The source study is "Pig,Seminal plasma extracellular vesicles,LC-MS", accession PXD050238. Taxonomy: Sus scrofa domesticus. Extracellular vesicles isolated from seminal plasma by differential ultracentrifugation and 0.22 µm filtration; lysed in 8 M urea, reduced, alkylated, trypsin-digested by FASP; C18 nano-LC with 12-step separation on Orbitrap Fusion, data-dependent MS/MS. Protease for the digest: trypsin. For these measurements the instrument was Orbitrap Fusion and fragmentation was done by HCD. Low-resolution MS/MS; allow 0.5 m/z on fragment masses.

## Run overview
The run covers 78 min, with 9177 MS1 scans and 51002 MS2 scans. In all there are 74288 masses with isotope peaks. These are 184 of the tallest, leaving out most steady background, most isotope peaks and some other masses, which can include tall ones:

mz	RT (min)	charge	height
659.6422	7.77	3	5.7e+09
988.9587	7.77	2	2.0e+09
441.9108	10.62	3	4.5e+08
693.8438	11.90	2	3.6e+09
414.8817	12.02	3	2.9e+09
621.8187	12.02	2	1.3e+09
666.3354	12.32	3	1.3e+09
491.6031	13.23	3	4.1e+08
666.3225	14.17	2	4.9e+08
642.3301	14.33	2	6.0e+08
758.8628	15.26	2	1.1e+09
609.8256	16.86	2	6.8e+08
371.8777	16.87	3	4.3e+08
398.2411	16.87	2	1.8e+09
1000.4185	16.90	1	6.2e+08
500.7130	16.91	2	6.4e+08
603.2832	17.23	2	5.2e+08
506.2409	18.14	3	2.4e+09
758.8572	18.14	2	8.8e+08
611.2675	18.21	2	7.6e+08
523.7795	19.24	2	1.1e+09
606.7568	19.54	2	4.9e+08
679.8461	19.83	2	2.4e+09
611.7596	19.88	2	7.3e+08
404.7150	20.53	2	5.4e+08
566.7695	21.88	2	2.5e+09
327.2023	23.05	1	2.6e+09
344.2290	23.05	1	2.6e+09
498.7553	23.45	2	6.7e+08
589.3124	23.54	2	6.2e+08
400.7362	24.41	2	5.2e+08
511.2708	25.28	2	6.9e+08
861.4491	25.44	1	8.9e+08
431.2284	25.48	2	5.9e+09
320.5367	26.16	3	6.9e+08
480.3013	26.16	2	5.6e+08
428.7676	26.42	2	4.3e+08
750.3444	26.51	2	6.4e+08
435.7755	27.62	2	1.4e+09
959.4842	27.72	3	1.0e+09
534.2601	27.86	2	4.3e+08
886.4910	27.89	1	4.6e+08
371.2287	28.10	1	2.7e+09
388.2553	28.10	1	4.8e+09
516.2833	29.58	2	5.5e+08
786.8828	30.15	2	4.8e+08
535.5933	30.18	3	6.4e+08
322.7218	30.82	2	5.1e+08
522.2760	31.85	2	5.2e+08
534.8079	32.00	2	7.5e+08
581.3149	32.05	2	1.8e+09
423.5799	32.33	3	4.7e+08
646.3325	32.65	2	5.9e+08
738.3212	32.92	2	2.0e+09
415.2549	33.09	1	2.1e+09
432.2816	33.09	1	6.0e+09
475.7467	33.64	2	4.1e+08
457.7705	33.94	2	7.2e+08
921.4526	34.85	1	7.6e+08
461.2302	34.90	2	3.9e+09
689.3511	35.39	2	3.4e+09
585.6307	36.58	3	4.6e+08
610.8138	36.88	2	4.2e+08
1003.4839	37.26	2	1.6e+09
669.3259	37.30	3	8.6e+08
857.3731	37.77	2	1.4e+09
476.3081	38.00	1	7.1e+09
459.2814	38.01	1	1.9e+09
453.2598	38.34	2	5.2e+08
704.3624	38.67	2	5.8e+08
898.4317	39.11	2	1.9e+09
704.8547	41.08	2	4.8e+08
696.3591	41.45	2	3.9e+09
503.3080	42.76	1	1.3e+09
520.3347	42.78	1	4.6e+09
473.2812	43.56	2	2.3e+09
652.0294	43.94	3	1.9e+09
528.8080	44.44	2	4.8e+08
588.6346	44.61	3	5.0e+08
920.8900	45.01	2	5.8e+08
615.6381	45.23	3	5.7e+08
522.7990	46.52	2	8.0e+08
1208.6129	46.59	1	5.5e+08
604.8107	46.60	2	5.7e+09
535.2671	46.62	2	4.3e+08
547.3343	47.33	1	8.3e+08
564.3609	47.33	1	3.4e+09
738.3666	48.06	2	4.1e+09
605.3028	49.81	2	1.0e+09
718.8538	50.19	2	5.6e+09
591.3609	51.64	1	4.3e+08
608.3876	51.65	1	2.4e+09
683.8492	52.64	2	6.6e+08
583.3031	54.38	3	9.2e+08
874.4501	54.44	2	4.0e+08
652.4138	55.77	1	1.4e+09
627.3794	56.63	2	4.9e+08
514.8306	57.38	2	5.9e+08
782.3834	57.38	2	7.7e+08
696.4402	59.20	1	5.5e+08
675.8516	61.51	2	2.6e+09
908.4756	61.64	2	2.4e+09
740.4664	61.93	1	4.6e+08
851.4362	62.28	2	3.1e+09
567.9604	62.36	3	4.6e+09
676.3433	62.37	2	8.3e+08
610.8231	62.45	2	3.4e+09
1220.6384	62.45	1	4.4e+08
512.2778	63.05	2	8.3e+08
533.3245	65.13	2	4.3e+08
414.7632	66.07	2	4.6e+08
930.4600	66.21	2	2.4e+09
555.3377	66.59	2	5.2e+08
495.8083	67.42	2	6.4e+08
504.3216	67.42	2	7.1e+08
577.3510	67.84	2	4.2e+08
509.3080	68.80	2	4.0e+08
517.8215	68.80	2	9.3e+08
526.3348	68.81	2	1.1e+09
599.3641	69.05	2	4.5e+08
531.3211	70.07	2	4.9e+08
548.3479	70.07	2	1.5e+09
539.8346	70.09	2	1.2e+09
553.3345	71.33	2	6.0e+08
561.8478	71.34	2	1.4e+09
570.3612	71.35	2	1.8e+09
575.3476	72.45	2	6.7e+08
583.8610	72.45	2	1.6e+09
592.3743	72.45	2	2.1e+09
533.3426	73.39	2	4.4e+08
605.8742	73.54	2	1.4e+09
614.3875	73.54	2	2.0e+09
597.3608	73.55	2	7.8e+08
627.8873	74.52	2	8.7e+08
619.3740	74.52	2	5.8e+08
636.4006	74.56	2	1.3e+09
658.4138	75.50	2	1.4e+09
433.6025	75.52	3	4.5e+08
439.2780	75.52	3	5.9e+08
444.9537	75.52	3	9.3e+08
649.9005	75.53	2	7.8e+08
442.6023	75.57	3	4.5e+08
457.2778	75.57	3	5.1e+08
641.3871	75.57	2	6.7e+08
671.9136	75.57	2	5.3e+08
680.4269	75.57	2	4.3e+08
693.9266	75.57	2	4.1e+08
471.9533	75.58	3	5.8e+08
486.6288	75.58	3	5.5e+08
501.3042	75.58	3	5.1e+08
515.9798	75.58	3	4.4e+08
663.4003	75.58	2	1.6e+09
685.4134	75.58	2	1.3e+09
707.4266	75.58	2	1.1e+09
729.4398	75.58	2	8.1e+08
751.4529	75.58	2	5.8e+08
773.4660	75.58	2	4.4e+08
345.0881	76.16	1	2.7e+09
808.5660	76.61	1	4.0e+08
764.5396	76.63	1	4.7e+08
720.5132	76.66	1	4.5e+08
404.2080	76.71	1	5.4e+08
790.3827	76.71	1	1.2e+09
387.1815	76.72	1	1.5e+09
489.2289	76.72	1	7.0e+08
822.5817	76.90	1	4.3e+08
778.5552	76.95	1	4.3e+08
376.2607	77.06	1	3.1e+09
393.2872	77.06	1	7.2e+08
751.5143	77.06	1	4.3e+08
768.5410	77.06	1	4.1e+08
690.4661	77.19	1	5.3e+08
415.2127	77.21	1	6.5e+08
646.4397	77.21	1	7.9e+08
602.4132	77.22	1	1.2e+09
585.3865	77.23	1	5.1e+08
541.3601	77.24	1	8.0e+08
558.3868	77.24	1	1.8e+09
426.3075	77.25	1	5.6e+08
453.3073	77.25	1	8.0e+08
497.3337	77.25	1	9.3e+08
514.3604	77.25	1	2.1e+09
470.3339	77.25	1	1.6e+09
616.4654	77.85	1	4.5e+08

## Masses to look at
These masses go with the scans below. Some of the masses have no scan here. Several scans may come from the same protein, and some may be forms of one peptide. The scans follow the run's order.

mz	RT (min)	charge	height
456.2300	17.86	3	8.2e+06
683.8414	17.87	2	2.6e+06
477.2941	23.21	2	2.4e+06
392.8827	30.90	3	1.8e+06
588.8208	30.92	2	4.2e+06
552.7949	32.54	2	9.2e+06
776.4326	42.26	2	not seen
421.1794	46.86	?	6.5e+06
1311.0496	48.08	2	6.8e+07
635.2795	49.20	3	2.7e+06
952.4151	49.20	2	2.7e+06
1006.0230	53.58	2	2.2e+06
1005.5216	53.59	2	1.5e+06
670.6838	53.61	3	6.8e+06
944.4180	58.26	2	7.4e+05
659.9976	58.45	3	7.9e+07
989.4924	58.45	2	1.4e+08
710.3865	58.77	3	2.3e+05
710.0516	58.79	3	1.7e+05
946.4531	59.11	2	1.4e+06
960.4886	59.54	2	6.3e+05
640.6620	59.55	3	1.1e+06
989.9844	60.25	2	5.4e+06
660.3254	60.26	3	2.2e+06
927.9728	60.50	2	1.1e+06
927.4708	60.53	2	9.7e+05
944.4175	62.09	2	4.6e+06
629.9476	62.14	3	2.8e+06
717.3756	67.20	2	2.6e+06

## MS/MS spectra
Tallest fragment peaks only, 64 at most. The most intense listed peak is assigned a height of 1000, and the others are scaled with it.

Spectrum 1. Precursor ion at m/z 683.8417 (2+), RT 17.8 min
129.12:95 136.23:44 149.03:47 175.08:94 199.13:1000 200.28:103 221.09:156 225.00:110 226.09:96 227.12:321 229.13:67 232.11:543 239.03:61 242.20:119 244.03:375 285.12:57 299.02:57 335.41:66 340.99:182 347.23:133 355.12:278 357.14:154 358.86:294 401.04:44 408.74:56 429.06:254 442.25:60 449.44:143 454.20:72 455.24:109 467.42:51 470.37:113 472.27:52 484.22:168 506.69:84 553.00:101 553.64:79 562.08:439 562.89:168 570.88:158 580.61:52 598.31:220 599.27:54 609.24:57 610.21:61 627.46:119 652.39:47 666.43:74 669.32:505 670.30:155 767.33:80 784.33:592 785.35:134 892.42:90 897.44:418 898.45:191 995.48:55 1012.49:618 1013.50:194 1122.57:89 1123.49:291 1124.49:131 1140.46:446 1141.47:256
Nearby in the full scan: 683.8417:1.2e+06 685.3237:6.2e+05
Peptide matches:
* LIQN[Deamidated]LDANHDGR (0.98)
Fragment matches: 199.13 -> a2 | 1012.49 -> y9 | 784.33 -> y7 | 232.11 -> y2 | 669.32 -> y6 | 1140.46 -> y10 | 897.44 -> y8 | 227.12 -> b2 | 1123.49 -> y10-NH3 | 355.12 -> b3 | 1141.47 -> y10 M+1 | 598.31 -> y5 | 1013.50 -> y9 M+1 | 898.45 -> y8 M+1 | 484.22 -> y4 | 570.88 -> y10(2+) | 670.30 -> y6 M+1 | 449.44 -> y8(2+) | 785.35 -> y7 M+1 | 347.23 -> y3 | 1124.49 -> y10-NH3 M+1 | 627.46 -> y11(2+) | 470.37 -> b4 | 175.08 -> y1 | 1122.57 -> y10-H2O | 506.69 -> y9(2+) | 767.33 -> y7-NH3 | 335.41 -> y6(2+) | 442.25 -> a4 | 995.48 -> y9-NH3 | 599.27 -> y5 M+1 | 652.39 -> y6-NH3

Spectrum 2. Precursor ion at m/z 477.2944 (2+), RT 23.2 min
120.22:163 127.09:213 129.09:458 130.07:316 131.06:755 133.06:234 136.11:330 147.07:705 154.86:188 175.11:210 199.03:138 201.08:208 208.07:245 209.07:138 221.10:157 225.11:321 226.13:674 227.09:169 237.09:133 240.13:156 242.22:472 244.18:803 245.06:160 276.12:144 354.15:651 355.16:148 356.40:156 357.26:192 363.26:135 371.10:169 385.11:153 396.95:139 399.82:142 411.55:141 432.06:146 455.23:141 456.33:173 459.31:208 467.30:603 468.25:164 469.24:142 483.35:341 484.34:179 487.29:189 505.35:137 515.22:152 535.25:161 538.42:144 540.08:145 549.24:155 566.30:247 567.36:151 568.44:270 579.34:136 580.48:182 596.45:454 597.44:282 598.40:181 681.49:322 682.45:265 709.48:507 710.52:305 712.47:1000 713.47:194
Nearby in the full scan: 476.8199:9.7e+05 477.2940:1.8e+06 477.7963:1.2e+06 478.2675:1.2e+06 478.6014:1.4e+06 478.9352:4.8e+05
Peptide matches:
* ENILLVPR (0.90)
Fragment matches: 244.18 -> b2 | 226.13 -> b2-H2O | 710.52 -> y6 | 597.44 -> y5 | 566.30 -> b5-NH3 | 175.11 -> y1 | 357.26 -> b3 | 484.34 -> y4

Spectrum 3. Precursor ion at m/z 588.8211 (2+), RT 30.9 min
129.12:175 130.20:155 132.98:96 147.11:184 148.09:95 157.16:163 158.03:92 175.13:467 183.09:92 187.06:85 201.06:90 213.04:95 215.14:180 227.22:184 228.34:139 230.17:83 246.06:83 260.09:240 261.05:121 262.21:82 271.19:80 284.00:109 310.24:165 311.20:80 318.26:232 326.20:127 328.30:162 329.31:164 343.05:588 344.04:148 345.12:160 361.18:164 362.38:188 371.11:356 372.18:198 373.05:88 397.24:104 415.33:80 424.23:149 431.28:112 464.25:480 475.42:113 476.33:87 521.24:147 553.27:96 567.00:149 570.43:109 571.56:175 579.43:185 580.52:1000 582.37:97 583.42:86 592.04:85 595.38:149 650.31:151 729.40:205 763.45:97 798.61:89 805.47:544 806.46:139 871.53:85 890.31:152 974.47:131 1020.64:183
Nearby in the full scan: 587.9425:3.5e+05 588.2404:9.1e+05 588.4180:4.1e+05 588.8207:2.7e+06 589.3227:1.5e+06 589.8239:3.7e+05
Peptide matches:
* RTNPIFC[Carbamidomethyl]IR (0.99)
Fragment matches: 805.47 -> y6 | 175.13 -> y1 | 729.40 -> b6 | 372.18 -> b3 | 1020.64 -> y8 | 129.12 -> a1 | 157.16 -> y1-H2O | 595.38 -> y4 | 806.46 -> y6 M+1 | 582.37 -> b5 | 871.53 -> b7-H2O | 230.17 -> a2 | 271.19 -> y2-NH3

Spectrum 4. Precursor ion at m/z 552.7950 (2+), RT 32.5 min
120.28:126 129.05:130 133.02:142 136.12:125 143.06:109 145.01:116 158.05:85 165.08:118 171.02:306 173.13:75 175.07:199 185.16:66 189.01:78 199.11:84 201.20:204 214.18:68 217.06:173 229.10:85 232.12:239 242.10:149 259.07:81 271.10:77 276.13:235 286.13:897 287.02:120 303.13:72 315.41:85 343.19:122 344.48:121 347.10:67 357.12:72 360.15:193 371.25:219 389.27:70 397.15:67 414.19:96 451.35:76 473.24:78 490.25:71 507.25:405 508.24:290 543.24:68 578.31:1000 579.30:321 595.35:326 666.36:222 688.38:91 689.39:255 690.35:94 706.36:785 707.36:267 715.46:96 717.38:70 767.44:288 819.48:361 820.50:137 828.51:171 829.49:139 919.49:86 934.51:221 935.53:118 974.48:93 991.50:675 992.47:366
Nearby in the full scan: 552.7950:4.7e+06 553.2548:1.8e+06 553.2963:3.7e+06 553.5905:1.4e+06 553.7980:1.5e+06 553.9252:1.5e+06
Peptide matches:
* IGDLQAFQGR (0.99)
Fragment matches: 578.31 -> y5 | 286.13 -> b3 | 706.36 -> y6 | 991.50 -> y9 | 507.25 -> y4 | 992.47 -> y9 M+1 | 819.48 -> y7 | 579.30 -> y5 M+1 | 171.02 -> b2 | 707.36 -> y6 M+1 | 232.12 -> y2 | 934.51 -> y8 | 371.25 -> a4 | 175.07 -> y1 | 360.15 -> y3 | 820.50 -> y7 M+1 | 343.19 -> y3-NH3 | 935.53 -> y8 M+1 | 143.06 -> a2 | 974.48 -> y9-NH3 | 688.38 -> y6-H2O | 158.05 -> y1-NH3 | 490.25 -> y4-NH3 | 717.38 -> a7 | 214.18 -> y2-H2O

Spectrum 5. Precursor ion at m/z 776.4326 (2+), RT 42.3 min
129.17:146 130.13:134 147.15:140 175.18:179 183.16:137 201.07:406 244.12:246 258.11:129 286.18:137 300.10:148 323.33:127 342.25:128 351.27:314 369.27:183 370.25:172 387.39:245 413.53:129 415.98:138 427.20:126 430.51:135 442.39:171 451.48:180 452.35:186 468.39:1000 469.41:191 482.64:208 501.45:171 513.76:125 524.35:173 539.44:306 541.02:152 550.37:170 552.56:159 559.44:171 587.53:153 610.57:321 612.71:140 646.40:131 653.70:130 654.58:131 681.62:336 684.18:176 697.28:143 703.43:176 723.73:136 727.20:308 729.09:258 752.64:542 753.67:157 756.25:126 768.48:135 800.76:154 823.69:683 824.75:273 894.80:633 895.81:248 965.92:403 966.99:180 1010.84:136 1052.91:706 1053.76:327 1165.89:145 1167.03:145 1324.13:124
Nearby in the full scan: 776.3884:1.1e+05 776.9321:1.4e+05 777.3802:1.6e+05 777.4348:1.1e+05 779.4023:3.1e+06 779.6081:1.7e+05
Peptide matches:
* EVASLSAAAAAAAPPVR (0.99)
Fragment matches: 468.39 -> y4 | 1052.91 -> y12 | 823.69 -> y9 | 894.80 -> y10 | 752.64 -> y8 | 201.07 -> a2 | 965.92 -> y11 | 681.62 -> y7 | 1053.76 -> y12 M+1 | 610.57 -> y6 | 539.44 -> y5 | 824.75 -> y9 M+1 | 895.81 -> y10 M+1 | 387.39 -> b4 | 482.64 -> b5-H2O | 469.41 -> y4 M+1 | 369.27 -> b4-H2O | 451.48 -> y4-NH3 | 966.99 -> y11 M+1 | 175.18 -> y1 | 559.44 -> a6 | 753.67 -> y8 M+1 | 800.76 -> b9 | 587.53 -> b6 | 300.10 -> b3 | 1165.89 -> y13 | 1324.13 -> y15

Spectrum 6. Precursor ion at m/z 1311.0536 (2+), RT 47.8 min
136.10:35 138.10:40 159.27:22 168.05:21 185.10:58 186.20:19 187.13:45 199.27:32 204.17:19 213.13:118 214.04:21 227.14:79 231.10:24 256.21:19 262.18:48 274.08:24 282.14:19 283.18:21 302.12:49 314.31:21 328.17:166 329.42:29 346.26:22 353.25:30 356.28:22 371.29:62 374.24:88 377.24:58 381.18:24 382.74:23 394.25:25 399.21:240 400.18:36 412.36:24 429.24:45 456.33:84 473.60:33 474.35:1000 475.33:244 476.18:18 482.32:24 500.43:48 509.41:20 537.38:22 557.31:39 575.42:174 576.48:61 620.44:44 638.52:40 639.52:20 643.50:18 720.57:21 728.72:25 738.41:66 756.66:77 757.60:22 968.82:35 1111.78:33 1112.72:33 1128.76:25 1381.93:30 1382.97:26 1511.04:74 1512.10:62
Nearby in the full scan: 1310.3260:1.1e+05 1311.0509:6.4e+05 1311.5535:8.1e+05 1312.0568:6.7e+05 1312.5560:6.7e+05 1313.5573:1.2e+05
Peptide matches: unknown

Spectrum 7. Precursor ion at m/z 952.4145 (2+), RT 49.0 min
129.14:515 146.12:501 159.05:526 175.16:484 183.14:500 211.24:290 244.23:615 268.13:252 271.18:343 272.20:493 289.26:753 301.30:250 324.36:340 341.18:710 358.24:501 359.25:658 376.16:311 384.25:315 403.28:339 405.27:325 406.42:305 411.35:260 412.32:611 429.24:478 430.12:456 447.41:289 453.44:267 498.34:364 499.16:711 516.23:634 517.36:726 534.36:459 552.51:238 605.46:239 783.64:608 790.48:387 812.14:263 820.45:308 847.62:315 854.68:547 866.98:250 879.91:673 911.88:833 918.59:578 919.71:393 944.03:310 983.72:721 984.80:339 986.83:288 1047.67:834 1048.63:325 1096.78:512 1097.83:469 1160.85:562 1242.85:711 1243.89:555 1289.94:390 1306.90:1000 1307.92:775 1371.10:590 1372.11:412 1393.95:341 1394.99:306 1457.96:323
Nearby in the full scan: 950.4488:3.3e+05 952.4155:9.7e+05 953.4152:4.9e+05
Peptide matches:
* QC[Carbamidomethyl]SASPLLEAC[Carbamidomethyl]AFM[Oxidation]M[Oxidation]R (0.99)
Fragment matches: 1047.67 -> y8 | 289.26 -> b2 | 517.36 -> b5-NH3 | 1371.10 -> y11 | 918.59 -> y7 | 1160.85 -> y9 | 358.24 -> b3-H2O | 175.16 -> y1 | 534.36 -> b5 | 1372.11 -> y11 M+1 | 919.71 -> y7 M+1 | 1048.63 -> y8 M+1 | 1457.96 -> y12 | 847.62 -> y6 | 376.16 -> b3 | 447.41 -> b4 | 986.83 -> b9

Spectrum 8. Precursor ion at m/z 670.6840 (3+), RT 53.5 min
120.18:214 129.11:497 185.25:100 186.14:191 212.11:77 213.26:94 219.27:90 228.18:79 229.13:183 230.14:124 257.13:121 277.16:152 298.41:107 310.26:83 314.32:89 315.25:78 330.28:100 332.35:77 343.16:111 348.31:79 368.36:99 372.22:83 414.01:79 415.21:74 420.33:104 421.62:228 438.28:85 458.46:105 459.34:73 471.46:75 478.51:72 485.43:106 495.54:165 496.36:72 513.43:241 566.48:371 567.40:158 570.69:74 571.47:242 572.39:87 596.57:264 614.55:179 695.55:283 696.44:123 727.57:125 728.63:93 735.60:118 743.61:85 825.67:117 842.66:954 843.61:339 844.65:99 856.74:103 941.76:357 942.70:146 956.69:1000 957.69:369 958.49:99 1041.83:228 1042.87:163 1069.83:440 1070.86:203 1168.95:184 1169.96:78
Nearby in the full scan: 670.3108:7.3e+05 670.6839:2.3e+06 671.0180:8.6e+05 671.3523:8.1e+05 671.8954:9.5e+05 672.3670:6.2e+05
Peptide matches:
* RADAVTLDGGLVFEAGQYK (0.99)
Fragment matches: 956.69 -> b10 | 842.66 -> y7 or b8 | 1069.83 -> b11 | 566.48 -> y5 | 957.69 -> b10 M+1 | 941.76 -> y8 | 695.55 -> y6 | 596.57 -> b6-H2O | 513.43 -> b5 | 120.18 -> Imm-F | 1070.86 -> b11 M+1 | 1168.95 -> b12 or y11 | 614.55 -> b6 | 495.54 -> y4 | 567.40 -> y5 M+1 | 942.70 -> y8 M+1 | 727.57 -> b7 | 696.44 -> y6 M+1 | 310.26 -> y2 | 348.31 -> y6(2+) | 471.46 -> y8(2+) | 478.51 -> y4-NH3 | 496.36 -> y4 M+1

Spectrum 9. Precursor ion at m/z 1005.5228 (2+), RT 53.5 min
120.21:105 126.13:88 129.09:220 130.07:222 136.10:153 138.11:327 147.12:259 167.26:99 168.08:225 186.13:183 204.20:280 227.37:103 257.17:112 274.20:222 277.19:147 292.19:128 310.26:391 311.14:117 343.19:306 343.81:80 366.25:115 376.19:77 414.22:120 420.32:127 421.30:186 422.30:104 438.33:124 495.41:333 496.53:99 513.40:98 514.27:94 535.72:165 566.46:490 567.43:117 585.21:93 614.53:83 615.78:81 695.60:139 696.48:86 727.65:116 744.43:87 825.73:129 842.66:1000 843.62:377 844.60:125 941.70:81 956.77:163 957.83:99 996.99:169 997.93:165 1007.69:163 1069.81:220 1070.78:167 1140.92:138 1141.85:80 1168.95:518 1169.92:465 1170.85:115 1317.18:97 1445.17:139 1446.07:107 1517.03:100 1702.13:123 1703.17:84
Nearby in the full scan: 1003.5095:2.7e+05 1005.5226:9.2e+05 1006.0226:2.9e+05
The same neutral mass as scan 8, at another charge and at about the same time. The peaks in common include scan 8's b7, b10, b11, y2, y4, y5, y6 and y8.
Peptide matches:
* RADAVTLDGGLVFEAGQYK (0.99)
Fragment matches: 842.66 -> y7 or b8 | 1168.95 -> y11 | 566.46 -> y5 | 1169.92 -> y11 M+1 | 310.26 -> y2 | 495.41 -> y4 | 343.19 -> b3 | 147.12 -> y1 | 1069.81 -> b11 | 996.99 -> precursor-H2O(2+) | 1070.78 -> b11 M+1 | 535.72 -> b11(2+) | 956.77 -> b10 | 136.10 -> Imm-Y | 695.60 -> y6 | 1445.17 -> b14 | 420.32 -> y3-H2O | 438.33 -> y3 | 414.22 -> b4 | 567.43 -> y5 M+1 | 727.65 -> b7 | 1446.07 -> b14 M+1 | 120.21 -> Imm-F | 957.83 -> b10 M+1 | 513.40 -> b5 | 585.21 -> y11(2+) or b12(2+) | 614.53 -> b6 | 941.70 -> y8

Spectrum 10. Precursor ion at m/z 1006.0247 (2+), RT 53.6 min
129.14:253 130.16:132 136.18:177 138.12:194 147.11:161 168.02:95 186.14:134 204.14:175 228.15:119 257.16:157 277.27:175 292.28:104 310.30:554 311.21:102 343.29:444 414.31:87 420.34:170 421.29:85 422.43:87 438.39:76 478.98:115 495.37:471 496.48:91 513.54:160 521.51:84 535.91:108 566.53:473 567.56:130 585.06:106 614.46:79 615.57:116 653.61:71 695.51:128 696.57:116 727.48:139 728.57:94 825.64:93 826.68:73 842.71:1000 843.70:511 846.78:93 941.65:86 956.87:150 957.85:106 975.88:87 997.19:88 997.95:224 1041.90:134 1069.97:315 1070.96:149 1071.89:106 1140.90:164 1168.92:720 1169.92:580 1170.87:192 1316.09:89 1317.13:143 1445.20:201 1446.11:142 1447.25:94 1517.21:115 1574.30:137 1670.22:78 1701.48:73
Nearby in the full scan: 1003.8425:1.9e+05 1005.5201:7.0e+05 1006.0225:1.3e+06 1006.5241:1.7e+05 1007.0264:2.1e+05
Peptide matches:
* RADAVTLDGGLVFEAGQYK at M+1 (0.99)
Fragment matches: 842.71 -> y7 or b8 | 1168.92 -> y11 or b12 | 310.30 -> y2 | 566.53 -> y5 | 495.37 -> y4 | 343.29 -> b3 | 1069.97 -> b11 | 1445.20 -> b14 | 136.18 -> Imm-Y | 420.34 -> y3-H2O | 1140.90 -> a12 | 513.54 -> b5 | 956.87 -> b10 | 1070.96 -> b11 M+1 | 1446.11 -> b14 M+1 | 727.48 -> b7 | 567.56 -> y5 M+1 | 695.51 -> y6 | 228.15 -> b2 | 478.98 -> b10(2+) | 585.06 -> y11(2+) or b12(2+) | 957.85 -> b10 M+1 | 292.28 -> y2-H2O | 825.64 -> b8-NH3 or y7-NH3 | 1316.09 -> b13 | 414.31 -> b4 | 941.65 -> y8 | 614.46 -> b6 | 438.39 -> y3

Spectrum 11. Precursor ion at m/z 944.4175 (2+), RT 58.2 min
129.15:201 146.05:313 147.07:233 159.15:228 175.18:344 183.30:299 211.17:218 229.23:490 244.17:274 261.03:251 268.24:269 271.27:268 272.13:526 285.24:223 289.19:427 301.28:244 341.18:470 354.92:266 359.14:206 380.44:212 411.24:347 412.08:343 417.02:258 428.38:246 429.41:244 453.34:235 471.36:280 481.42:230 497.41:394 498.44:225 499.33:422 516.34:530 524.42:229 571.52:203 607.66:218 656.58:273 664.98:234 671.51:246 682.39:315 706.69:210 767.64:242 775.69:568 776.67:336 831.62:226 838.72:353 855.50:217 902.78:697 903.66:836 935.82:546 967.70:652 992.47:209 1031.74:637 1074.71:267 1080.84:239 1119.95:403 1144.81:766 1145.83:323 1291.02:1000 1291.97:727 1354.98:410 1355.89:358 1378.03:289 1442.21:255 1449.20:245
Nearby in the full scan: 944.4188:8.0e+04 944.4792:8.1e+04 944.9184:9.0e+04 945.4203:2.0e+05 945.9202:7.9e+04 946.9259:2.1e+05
Compared with scan 7, this peptide measures about 15.99 Da lighter. The peaks in common include scan 7's b2 and y1. Moved by the same mass: scan 7's y6 to 831.62, y7 to 902.78, y8 to 1031.74, y9 to 1144.81, y11 to 1354.98.
Peptide matches:
* QC[Carbamidomethyl]SASPLLEAC[Carbamidomethyl]AFM[Oxidation]MR (0.50)
* QC[Carbamidomethyl]SASPLLEAC[Carbamidomethyl]AFMM[Oxidation]R (0.45)
Localization is not certain.
Fragment matches, assuming the first: 1144.81 -> y9 | 902.78 -> y7 | 1031.74 -> y8 | 935.82 -> precursor-H2O(2+) | 516.34 -> b5-H2O or y8(2+) | 289.19 -> b2 | 1354.98 -> y11 | 1355.89 -> y11 M+1 | 175.18 -> y1 | 1145.83 -> y9 M+1 | 271.27 -> b2-H2O | 671.51 -> y5 | 453.34 -> y3 | 831.62 -> y6

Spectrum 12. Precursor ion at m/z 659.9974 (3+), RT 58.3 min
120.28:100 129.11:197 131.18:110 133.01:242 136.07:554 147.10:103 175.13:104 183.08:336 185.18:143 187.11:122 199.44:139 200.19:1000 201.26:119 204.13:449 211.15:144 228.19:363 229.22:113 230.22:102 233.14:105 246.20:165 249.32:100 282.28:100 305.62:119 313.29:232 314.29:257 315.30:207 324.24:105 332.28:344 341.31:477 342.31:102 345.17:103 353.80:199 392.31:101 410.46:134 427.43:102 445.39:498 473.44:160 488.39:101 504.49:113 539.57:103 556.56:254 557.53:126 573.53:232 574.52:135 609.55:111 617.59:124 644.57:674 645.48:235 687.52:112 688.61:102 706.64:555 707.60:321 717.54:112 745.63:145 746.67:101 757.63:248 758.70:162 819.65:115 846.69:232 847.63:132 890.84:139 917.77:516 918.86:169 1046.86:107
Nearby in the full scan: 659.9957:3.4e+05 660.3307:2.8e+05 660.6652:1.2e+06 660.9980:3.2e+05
Peptide matches:
* NLLFNDNTEC[Carbamidomethyl]LAQLQGK (0.99)
Fragment matches: 200.19 -> a2 | 644.57 -> y6 | 917.77 -> y8 | 445.39 -> y4 | 341.31 -> b3 | 204.13 -> y2 | 228.19 -> b2 | 332.28 -> y3 | 314.29 -> y3-H2O | 757.63 -> y7 | 645.48 -> y6 M+1 | 313.29 -> a3 | 573.53 -> y5 | 129.11 -> y1-H2O | 918.86 -> y8 M+1 | 211.15 -> b2-NH3 | 819.65 -> y14(2+) | 717.54 -> b6 | 324.24 -> b3-NH3 | 147.10 -> y1 | 427.43 -> y4-H2O | 488.39 -> b4 | 120.28 -> Imm-F

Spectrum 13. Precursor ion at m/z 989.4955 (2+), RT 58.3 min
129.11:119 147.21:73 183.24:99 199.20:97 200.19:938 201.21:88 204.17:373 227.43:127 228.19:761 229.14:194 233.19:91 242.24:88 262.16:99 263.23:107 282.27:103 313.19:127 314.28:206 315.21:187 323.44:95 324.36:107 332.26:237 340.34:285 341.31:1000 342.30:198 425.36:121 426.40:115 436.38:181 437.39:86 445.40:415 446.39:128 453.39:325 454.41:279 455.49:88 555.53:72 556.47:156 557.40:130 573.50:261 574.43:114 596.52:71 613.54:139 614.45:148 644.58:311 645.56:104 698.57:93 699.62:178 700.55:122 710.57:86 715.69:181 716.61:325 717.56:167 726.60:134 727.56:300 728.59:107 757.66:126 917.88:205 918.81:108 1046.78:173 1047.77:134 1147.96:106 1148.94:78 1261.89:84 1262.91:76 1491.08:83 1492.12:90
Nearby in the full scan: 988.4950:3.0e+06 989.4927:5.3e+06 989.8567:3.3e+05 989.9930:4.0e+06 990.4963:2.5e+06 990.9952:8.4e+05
The same neutral mass as scan 12, in a different charge state and at about the same time. Shared peaks include that scan's b3, y1, y2, y3, y4, y5, y6 and y7.
Peptide matches:
* NLLFNDNTEC[Carbamidomethyl]LAQLQGK (0.99)
Fragment matches: 341.31 -> b3 | 200.19 -> a2 | 228.19 -> b2 | 445.40 -> y4 | 204.17 -> y2 | 644.58 -> y6 | 573.50 -> y5 | 332.26 -> y3 | 314.28 -> y3-H2O | 699.62 -> b6-H2O | 1046.78 -> y9 | 556.47 -> y5-NH3 | 1047.77 -> y9 M+1 | 446.39 -> y4 M+1 | 313.19 -> a3 | 757.66 -> y7 | 129.11 -> y1-H2O | 324.36 -> b3-NH3 | 645.56 -> y6 M+1 | 323.44 -> b3-H2O | 1261.89 -> y11 | 1262.91 -> y11 M+1 | 147.21 -> y1 | 555.53 -> y5-H2O

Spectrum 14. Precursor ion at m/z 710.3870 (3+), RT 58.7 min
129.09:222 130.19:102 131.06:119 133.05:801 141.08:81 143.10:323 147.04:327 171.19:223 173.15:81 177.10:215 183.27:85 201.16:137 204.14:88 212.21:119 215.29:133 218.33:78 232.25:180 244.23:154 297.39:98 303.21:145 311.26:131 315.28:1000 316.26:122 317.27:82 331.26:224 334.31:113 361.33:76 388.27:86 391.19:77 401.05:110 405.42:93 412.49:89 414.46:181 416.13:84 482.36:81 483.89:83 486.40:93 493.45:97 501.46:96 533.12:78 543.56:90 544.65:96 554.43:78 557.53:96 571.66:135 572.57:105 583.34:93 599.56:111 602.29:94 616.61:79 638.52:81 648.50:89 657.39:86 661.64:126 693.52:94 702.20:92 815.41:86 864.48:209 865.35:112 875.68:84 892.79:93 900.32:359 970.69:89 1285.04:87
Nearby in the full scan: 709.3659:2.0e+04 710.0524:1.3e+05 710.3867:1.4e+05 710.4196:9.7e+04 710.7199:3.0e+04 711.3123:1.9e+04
Peptide matches:
* VAC[Carbamidomethyl]AVTLEGLKDDALASVPAK at M+1 (0.99)
Fragment matches: 315.28 -> y3 | 147.04 -> y1 | 143.10 -> a2 | 331.26 -> b3 | 171.19 -> b2 | 129.09 -> y1-H2O | 864.48 -> y17(2+) | 414.46 -> y4 | 303.21 -> a3 | 201.16 -> y2-NH3 | 501.46 -> y5 or b5 | 602.29 -> b6 | 543.56 -> y16(3+) | 218.33 -> y2 | 554.43 -> y6-H2O

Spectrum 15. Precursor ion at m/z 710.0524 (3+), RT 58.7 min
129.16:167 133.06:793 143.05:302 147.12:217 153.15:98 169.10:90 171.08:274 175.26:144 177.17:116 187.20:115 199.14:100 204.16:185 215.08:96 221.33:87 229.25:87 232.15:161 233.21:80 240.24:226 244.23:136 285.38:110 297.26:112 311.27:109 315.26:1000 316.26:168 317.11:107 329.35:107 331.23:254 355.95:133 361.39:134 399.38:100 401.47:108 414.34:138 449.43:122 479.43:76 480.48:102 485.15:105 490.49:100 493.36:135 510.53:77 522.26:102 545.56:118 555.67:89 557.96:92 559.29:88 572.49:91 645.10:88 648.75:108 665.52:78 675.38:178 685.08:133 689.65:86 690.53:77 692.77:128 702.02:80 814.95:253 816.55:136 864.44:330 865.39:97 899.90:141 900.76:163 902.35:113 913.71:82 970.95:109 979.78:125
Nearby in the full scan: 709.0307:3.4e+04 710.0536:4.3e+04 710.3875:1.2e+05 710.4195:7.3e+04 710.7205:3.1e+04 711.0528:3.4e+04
Peptide matches:
* VAC[Carbamidomethyl]AVTLEGLKDDALASVPAK (0.95)
Fragment matches: 315.26 -> y3 | 864.44 -> y17(2+) | 143.05 -> a2 | 171.08 -> b2 | 331.23 -> b3 | 147.12 -> y1 | 129.16 -> y1-H2O | 899.90 -> y18(2+) | 414.34 -> y4 | 979.78 -> y19(2+) | 297.26 -> y3-H2O | 153.15 -> b2-H2O | 557.96 -> y11(2+) | 572.49 -> y6

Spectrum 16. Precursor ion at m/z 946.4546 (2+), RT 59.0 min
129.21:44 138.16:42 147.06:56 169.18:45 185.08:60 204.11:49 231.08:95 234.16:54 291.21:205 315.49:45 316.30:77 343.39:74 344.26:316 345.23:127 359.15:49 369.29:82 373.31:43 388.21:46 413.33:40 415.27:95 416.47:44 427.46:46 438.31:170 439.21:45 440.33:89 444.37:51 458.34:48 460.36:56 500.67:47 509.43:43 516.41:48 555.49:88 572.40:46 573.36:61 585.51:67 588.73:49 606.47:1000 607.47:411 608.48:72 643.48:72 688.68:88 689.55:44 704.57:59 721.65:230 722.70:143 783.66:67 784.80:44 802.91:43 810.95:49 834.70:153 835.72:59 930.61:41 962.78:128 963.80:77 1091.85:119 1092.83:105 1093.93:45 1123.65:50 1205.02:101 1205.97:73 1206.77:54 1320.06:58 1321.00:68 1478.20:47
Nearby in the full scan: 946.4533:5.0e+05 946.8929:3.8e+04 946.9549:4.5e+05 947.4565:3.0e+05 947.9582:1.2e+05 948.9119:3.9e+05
Peptide matches:
* DDLAGTDLEQIDPAFGSK (0.99)
Fragment matches: 606.47 -> y6 | 607.47 -> y6 M+1 | 344.26 -> b3 | 721.65 -> y7 | 291.21 -> y3 | 438.31 -> y4 | 834.70 -> y8 | 962.78 -> y9 | 1091.85 -> y10 | 1092.83 -> y10 M+1 | 1205.02 -> y11 | 231.08 -> b2 | 415.27 -> b4 | 555.49 -> b6-H2O | 688.68 -> b7 | 963.80 -> y9 M+1 | 316.30 -> a3 | 1205.97 -> y11 M+1 | 783.66 -> b8-H2O | 573.36 -> b6 | 704.57 -> y7-NH3 | 835.72 -> y8 M+1 | 234.16 -> y2 | 444.37 -> a5 | 439.21 -> y4 M+1 | 129.21 -> y1-H2O | 784.80 -> b8-H2O M+1 | 689.55 -> b7 M+1 | 509.43 -> y5 | 930.61 -> b9

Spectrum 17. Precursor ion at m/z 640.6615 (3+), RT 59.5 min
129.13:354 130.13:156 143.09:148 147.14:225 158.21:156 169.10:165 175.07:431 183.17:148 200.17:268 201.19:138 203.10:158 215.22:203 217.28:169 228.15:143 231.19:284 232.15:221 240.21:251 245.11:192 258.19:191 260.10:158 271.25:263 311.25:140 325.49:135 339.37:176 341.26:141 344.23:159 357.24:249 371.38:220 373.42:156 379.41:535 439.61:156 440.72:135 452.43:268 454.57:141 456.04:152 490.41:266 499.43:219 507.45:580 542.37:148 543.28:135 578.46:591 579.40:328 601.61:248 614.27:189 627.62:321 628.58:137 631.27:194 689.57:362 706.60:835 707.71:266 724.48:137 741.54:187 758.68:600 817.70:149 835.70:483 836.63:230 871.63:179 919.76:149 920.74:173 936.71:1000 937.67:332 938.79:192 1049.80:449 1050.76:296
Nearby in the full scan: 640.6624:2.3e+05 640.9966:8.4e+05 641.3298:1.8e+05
Peptide matches:
* AAQVEQMLLTEQAQFGR (0.99)
Fragment matches: 936.71 -> y8 | 706.60 -> y6 | 758.68 -> b7 | 578.46 -> y5 | 507.45 -> y4 | 379.41 -> y3 | 835.70 -> y7 | 1049.80 -> y9 | 175.07 -> y1 | 937.67 -> y8 M+1 | 627.62 -> b6 | 1050.76 -> y9 M+1 | 490.41 -> y4-NH3 | 271.25 -> b3 | 836.63 -> y7 M+1 | 499.43 -> b5 | 741.54 -> b7-NH3 | 871.63 -> b8 | 628.58 -> b6 M+1

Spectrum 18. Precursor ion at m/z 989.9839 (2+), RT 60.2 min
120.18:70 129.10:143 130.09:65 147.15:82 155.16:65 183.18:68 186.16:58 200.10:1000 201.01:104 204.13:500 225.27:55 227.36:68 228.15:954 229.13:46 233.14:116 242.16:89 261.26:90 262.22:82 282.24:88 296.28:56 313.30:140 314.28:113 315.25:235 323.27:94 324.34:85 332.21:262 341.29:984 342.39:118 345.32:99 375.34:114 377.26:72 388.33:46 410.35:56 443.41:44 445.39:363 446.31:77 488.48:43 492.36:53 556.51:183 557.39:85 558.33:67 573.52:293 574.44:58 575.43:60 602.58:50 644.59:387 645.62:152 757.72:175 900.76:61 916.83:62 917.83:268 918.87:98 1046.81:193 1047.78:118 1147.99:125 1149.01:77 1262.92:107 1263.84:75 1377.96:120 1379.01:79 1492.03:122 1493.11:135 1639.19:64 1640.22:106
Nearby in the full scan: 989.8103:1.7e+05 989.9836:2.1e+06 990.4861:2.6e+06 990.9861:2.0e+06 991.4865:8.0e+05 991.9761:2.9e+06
Against scan 13, the neutral mass is about 0.98 Da heavier. Shared peaks include that scan's y1, y2, y3, y4, y5, y6, y7 and y9.
Peptide matches:
* NLLFNDN[Deamidated]TEC[Carbamidomethyl]LAQLQGK (0.90)
* NLLFN[Deamidated]DNTEC[Carbamidomethyl]LAQLQGK (0.05)
Localization is not certain.
Fragment matches, assuming the first: 200.10 -> a2 | 341.29 -> b3 | 228.15 -> b2 | 204.13 -> y2 | 644.59 -> y6 | 445.39 -> y4 | 573.52 -> y5 | 917.83 -> y8 | 332.21 -> y3 | 315.25 -> y3-NH3 | 1046.81 -> y9 | 556.51 -> y5-NH3 | 757.72 -> y7 | 645.62 -> y6 M+1 | 313.30 -> a3 | 1493.11 -> y13 M+1 | 1147.99 -> y10 | 1492.03 -> y13 | 1377.96 -> y12 | 1047.78 -> y9 M+1 | 1262.92 -> y11 | 918.87 -> y8 M+1 | 323.27 -> b3-H2O | 557.39 -> y5-NH3 M+1 | 147.15 -> y1 | 1379.01 -> y12 M+1 | 1149.01 -> y10 M+1 | 446.31 -> y4 M+1 | 1263.84 -> y11 M+1 | 120.18 -> Imm-F | 1639.19 -> y14 | 900.76 -> y8-NH3 | 602.58 -> b5 | 488.48 -> b4

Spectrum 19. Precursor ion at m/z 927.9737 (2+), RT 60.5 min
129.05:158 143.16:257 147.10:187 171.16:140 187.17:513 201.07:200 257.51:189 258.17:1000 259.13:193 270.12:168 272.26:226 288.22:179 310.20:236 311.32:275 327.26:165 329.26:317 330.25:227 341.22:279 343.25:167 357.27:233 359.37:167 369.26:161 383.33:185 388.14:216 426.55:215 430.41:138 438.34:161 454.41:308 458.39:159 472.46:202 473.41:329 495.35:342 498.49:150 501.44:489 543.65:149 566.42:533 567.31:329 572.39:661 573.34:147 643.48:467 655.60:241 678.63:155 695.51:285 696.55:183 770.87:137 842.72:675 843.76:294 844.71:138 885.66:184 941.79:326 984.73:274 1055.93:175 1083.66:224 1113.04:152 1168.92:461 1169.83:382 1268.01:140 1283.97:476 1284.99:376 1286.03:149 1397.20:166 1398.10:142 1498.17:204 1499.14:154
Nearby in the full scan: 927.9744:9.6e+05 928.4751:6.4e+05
Peptide matches:
* ADAVTLDGGLVFEAGQYK at M+1 (0.99)
Fragment matches: 258.17 -> b3 | 842.72 -> y7 | 566.42 -> y5 | 187.17 -> b2 | 1283.97 -> y12 | 1168.92 -> y11 | 1169.83 -> y11 M+1 | 1284.99 -> y12 M+1 | 495.35 -> y4 | 941.79 -> y8 | 329.26 -> a4 | 843.76 -> y7 M+1 | 695.51 -> y6 | 310.20 -> y2 | 357.27 -> b4 | 147.10 -> y1 | 438.34 -> y3 | 458.39 -> b5 | 430.41 -> a5

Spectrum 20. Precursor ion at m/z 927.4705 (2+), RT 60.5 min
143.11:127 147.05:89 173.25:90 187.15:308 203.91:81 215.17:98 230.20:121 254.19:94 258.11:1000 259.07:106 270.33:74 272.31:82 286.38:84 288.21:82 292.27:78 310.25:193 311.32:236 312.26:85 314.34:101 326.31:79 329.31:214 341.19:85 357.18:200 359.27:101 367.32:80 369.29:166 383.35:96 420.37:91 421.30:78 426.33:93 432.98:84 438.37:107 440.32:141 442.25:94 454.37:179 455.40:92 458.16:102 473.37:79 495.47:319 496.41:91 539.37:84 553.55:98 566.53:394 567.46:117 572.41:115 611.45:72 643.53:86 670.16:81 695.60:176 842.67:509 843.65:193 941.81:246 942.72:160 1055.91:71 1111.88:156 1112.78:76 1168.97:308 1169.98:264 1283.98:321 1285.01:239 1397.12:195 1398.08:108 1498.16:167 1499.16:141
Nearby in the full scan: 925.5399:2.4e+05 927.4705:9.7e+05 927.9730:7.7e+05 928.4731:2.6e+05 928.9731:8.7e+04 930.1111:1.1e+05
Compared with scan 8, this peptide measures about 156.10 Da lighter. The peaks in common include scan 8's y2, y4, y5, y6 and y8. Moved by the same mass: that scan's b5 to 357.18 (b4 here).
Peptide matches:
* ADAVTLDGGLVFEAGQYK (0.99)
Fragment matches: 258.11 -> b3 | 842.67 -> y7 | 566.53 -> y5 | 1283.98 -> y12 | 495.47 -> y4 | 1168.97 -> y11 | 187.15 -> b2 | 1169.98 -> y11 M+1 | 941.81 -> y8 | 1285.01 -> y12 M+1 | 329.31 -> a4 | 357.18 -> b4 | 1397.12 -> y13 | 310.25 -> y2 | 843.65 -> y7 M+1 | 695.60 -> y6 | 1498.16 -> y14 | 942.72 -> y8 M+1 | 1111.88 -> y10 | 1499.16 -> y14 M+1 | 440.32 -> b5-H2O | 230.20 -> a3 | 567.46 -> y5 M+1 | 1398.08 -> y13 M+1 | 438.37 -> y3 | 553.55 -> b6-H2O | 496.41 -> y4 M+1 | 420.37 -> y3-H2O | 292.27 -> y2-H2O | 1112.78 -> y10 M+1

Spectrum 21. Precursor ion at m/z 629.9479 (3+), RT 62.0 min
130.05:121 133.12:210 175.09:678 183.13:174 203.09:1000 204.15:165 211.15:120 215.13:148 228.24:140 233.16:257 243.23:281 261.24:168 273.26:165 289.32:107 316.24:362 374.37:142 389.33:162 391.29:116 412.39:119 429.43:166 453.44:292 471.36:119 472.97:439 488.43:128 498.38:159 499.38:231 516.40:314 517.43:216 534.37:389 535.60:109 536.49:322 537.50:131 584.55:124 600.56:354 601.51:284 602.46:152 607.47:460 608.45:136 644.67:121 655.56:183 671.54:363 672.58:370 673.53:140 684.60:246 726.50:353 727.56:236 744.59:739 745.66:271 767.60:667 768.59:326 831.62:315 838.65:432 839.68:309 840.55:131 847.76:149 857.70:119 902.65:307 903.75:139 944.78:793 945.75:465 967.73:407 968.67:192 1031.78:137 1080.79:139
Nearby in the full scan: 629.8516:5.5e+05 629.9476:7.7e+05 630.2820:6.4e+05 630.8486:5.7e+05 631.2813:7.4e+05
Compared with scan 7, the neutral mass is about 15.99 Da lighter. Recurring here: scan 7's b2, b5 and y1. Moved by the same mass: scan 7's y6 to 831.62, y7 to 902.65, y8 to 1031.78.
Peptide matches:
* QC[Carbamidomethyl]SASPLLEAC[Carbamidomethyl]AFM[Oxidation]MR (0.60)
* QC[Carbamidomethyl]SASPLLEAC[Carbamidomethyl]AFMM[Oxidation]R (0.40)
Localization is not certain.
Fragment matches, assuming the first: 744.59 -> b7 | 175.09 -> y1 | 534.37 -> b5 | 671.54 -> y5 | 600.56 -> y4 | 726.50 -> b7-H2O | 831.62 -> y6 | 516.40 -> y8(2+) | 902.65 -> y7 | 453.44 -> y3 | 745.66 -> b7 M+1 | 261.24 -> a2 | 429.43 -> b8(2+) or b4-H2O | 903.75 -> y7 M+1 | 1031.78 -> y8 | 857.70 -> b8 or b15(2+) | 289.32 -> b2

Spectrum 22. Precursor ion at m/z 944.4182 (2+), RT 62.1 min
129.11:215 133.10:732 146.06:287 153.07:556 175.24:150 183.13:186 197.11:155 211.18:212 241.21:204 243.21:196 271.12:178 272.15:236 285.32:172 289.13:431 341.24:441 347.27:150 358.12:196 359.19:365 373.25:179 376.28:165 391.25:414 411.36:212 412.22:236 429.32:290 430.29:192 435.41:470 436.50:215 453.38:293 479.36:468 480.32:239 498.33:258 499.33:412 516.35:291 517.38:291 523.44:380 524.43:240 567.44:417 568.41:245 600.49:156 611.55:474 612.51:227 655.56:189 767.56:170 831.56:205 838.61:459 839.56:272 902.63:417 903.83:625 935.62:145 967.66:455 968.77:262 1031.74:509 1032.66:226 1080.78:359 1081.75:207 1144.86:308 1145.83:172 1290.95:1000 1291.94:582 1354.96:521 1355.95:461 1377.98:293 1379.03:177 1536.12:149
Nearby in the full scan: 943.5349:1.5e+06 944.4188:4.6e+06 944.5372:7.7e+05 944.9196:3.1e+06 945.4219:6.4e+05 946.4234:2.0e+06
Compared with scan 7, this peptide measures about 15.99 Da lighter. Shared peaks include that scan's b2, b3 and y1. Moved by the same mass: that scan's y6 to 831.56, y7 to 902.63, y8 to 1031.74, y9 to 1144.86, y11 to 1354.96.
Peptide matches:
* QC[Carbamidomethyl]SASPLLEAC[Carbamidomethyl]AFMM[Oxidation]R (0.50)
* QC[Carbamidomethyl]SASPLLEAC[Carbamidomethyl]AFM[Oxidation]MR (0.50)
Localization is not certain.
Fragment matches, assuming the first: 1354.96 -> y11 | 1031.74 -> y8 | 435.41 -> y3-H2O | 1355.95 -> y11 M+1 | 289.13 -> b2 | 902.63 -> y7 | 1144.86 -> y9 | 453.38 -> y3 | 516.35 -> b5-H2O | 429.32 -> b4-H2O | 272.15 -> b2-NH3 | 1032.66 -> y8 M+1 | 831.56 -> y6 | 1145.83 -> y9 M+1 | 376.28 -> b3 | 600.49 -> y4 | 175.24 -> y1 | 935.62 -> precursor-H2O(2+)

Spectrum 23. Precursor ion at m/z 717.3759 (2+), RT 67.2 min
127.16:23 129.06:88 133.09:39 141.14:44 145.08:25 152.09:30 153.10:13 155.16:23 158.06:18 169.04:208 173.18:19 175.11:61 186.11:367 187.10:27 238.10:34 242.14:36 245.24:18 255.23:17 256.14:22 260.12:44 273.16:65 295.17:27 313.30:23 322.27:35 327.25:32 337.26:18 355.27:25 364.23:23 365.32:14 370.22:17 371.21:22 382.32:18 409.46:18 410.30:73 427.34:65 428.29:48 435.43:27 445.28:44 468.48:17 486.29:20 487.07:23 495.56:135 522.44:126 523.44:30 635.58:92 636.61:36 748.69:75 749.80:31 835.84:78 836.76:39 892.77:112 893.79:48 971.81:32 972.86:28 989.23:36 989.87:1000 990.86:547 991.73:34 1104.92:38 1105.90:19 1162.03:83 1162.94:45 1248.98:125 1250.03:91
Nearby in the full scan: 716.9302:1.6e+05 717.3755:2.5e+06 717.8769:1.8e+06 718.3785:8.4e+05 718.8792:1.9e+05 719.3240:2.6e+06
Peptide matches:
* GQSGDPGSLLSLFR (0.99)
Fragment matches: 989.87 -> y9 | 990.86 -> y9 M+1 | 186.11 -> b2 | 169.04 -> b2-NH3 | 495.56 -> y9(2+) | 522.44 -> y4 | 1248.98 -> y12 | 892.77 -> y8 | 635.58 -> y5 | 1250.03 -> y12 M+1 | 1162.03 -> y11 | 835.84 -> y7 | 748.69 -> y6 | 273.16 -> b3 | 427.34 -> b5-H2O | 893.79 -> y8 M+1 | 1162.94 -> y11 M+1 | 445.28 -> b5 | 836.76 -> y7 M+1 | 1104.92 -> y10 | 636.61 -> y5 M+1 | 322.27 -> y2 | 749.80 -> y6 M+1 | 523.44 -> y4 M+1 | 435.43 -> y3 | 313.30 -> b4-NH3 | 256.14 -> b3-NH3 | 1105.90 -> y10 M+1

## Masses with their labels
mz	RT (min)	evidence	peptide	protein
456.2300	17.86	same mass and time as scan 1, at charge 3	LIQN[Deamidated]LDANHDGR	Protein S100 (A0A8D1LQ22)
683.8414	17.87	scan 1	LIQN[Deamidated]LDANHDGR	Protein S100 (A0A8D1LQ22)
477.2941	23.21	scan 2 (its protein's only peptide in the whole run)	ENILLVPR	PHACTR1 (rests on one peptide)
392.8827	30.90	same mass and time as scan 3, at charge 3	RTNPIFC[Carbamidomethyl]IR	a variant or close relative of LTF
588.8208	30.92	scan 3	RTNPIFC[Carbamidomethyl]IR	a variant or close relative of LTF
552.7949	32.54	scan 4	IGDLQAFQGR	SLC3A2
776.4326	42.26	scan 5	EVASLSAAAAAAAPPVR	Protein diaphanous homolog 1 (A0A8D1T6S9)
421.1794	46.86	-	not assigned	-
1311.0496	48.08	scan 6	not assigned	-
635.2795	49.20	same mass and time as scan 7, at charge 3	QC[Carbamidomethyl]SASPLLEAC[Carbamidomethyl]AFM[Oxidation]M[Oxidation]R	a variant or close relative of LTF
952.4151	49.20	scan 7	QC[Carbamidomethyl]SASPLLEAC[Carbamidomethyl]AFM[Oxidation]M[Oxidation]R	a variant or close relative of LTF
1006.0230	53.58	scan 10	RADAVTLDGGLVFEAGQYK at M+1	a variant or close relative of LTF
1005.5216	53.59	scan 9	RADAVTLDGGLVFEAGQYK	a variant or close relative of LTF
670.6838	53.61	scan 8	RADAVTLDGGLVFEAGQYK	a variant or close relative of LTF
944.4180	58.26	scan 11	QC[Carbamidomethyl]SASPLLEAC[Carbamidomethyl]AFM[Oxidation]MR (site uncertain)	a variant or close relative of LTF
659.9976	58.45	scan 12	NLLFNDNTEC[Carbamidomethyl]LAQLQGK	a variant or close relative of LTF
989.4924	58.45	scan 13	NLLFNDNTEC[Carbamidomethyl]LAQLQGK	a variant or close relative of LTF
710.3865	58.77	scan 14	VAC[Carbamidomethyl]AVTLEGLKDDALASVPAK at M+1	Protein diaphanous homolog 1 (A0A8D1T6S9)
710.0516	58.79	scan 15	VAC[Carbamidomethyl]AVTLEGLKDDALASVPAK	Protein diaphanous homolog 1 (A0A8D1T6S9)
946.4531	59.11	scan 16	DDLAGTDLEQIDPAFGSK	SLC3A2
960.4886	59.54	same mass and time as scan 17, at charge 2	AAQVEQMLLTEQAQFGR	a variant or close relative of LTF
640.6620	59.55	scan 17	AAQVEQMLLTEQAQFGR	a variant or close relative of LTF
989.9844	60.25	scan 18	NLLFNDN[Deamidated]TEC[Carbamidomethyl]LAQLQGK (site uncertain)	a variant or close relative of LTF
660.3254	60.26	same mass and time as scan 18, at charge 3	NLLFNDN[Deamidated]TEC[Carbamidomethyl]LAQLQGK (site uncertain)	a variant or close relative of LTF
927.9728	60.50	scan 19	ADAVTLDGGLVFEAGQYK at M+1	a variant or close relative of LTF
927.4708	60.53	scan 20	ADAVTLDGGLVFEAGQYK	a variant or close relative of LTF
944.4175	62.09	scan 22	QC[Carbamidomethyl]SASPLLEAC[Carbamidomethyl]AFMM[Oxidation]R (site uncertain)	a variant or close relative of LTF
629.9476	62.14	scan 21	QC[Carbamidomethyl]SASPLLEAC[Carbamidomethyl]AFM[Oxidation]MR (site uncertain)	a variant or close relative of LTF
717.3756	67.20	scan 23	GQSGDPGSLLSLFR	SLC3A2

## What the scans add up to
- Scans 3, 7, 8, 9, 10, 11, 12, 13, 17, 18, 19, 20, 21 and 22: 6 peptides of Lactotransferrin (LTF, P14632) or of its close relatives.
- Scans 4, 16 and 23: 3 peptides of Solute carrier family 3 member 2 (SLC3A2, A0A8D1XIQ2). These scans cover residues 126-135, 169-186 and 513-526 of its 626 residues.
- Scans 5, 14 and 15: 2 peptides of Protein diaphanous homolog 1 (A0A8D1T6S9). These scans cover residues 561-577 and 1236-1256 of its 1279 residues.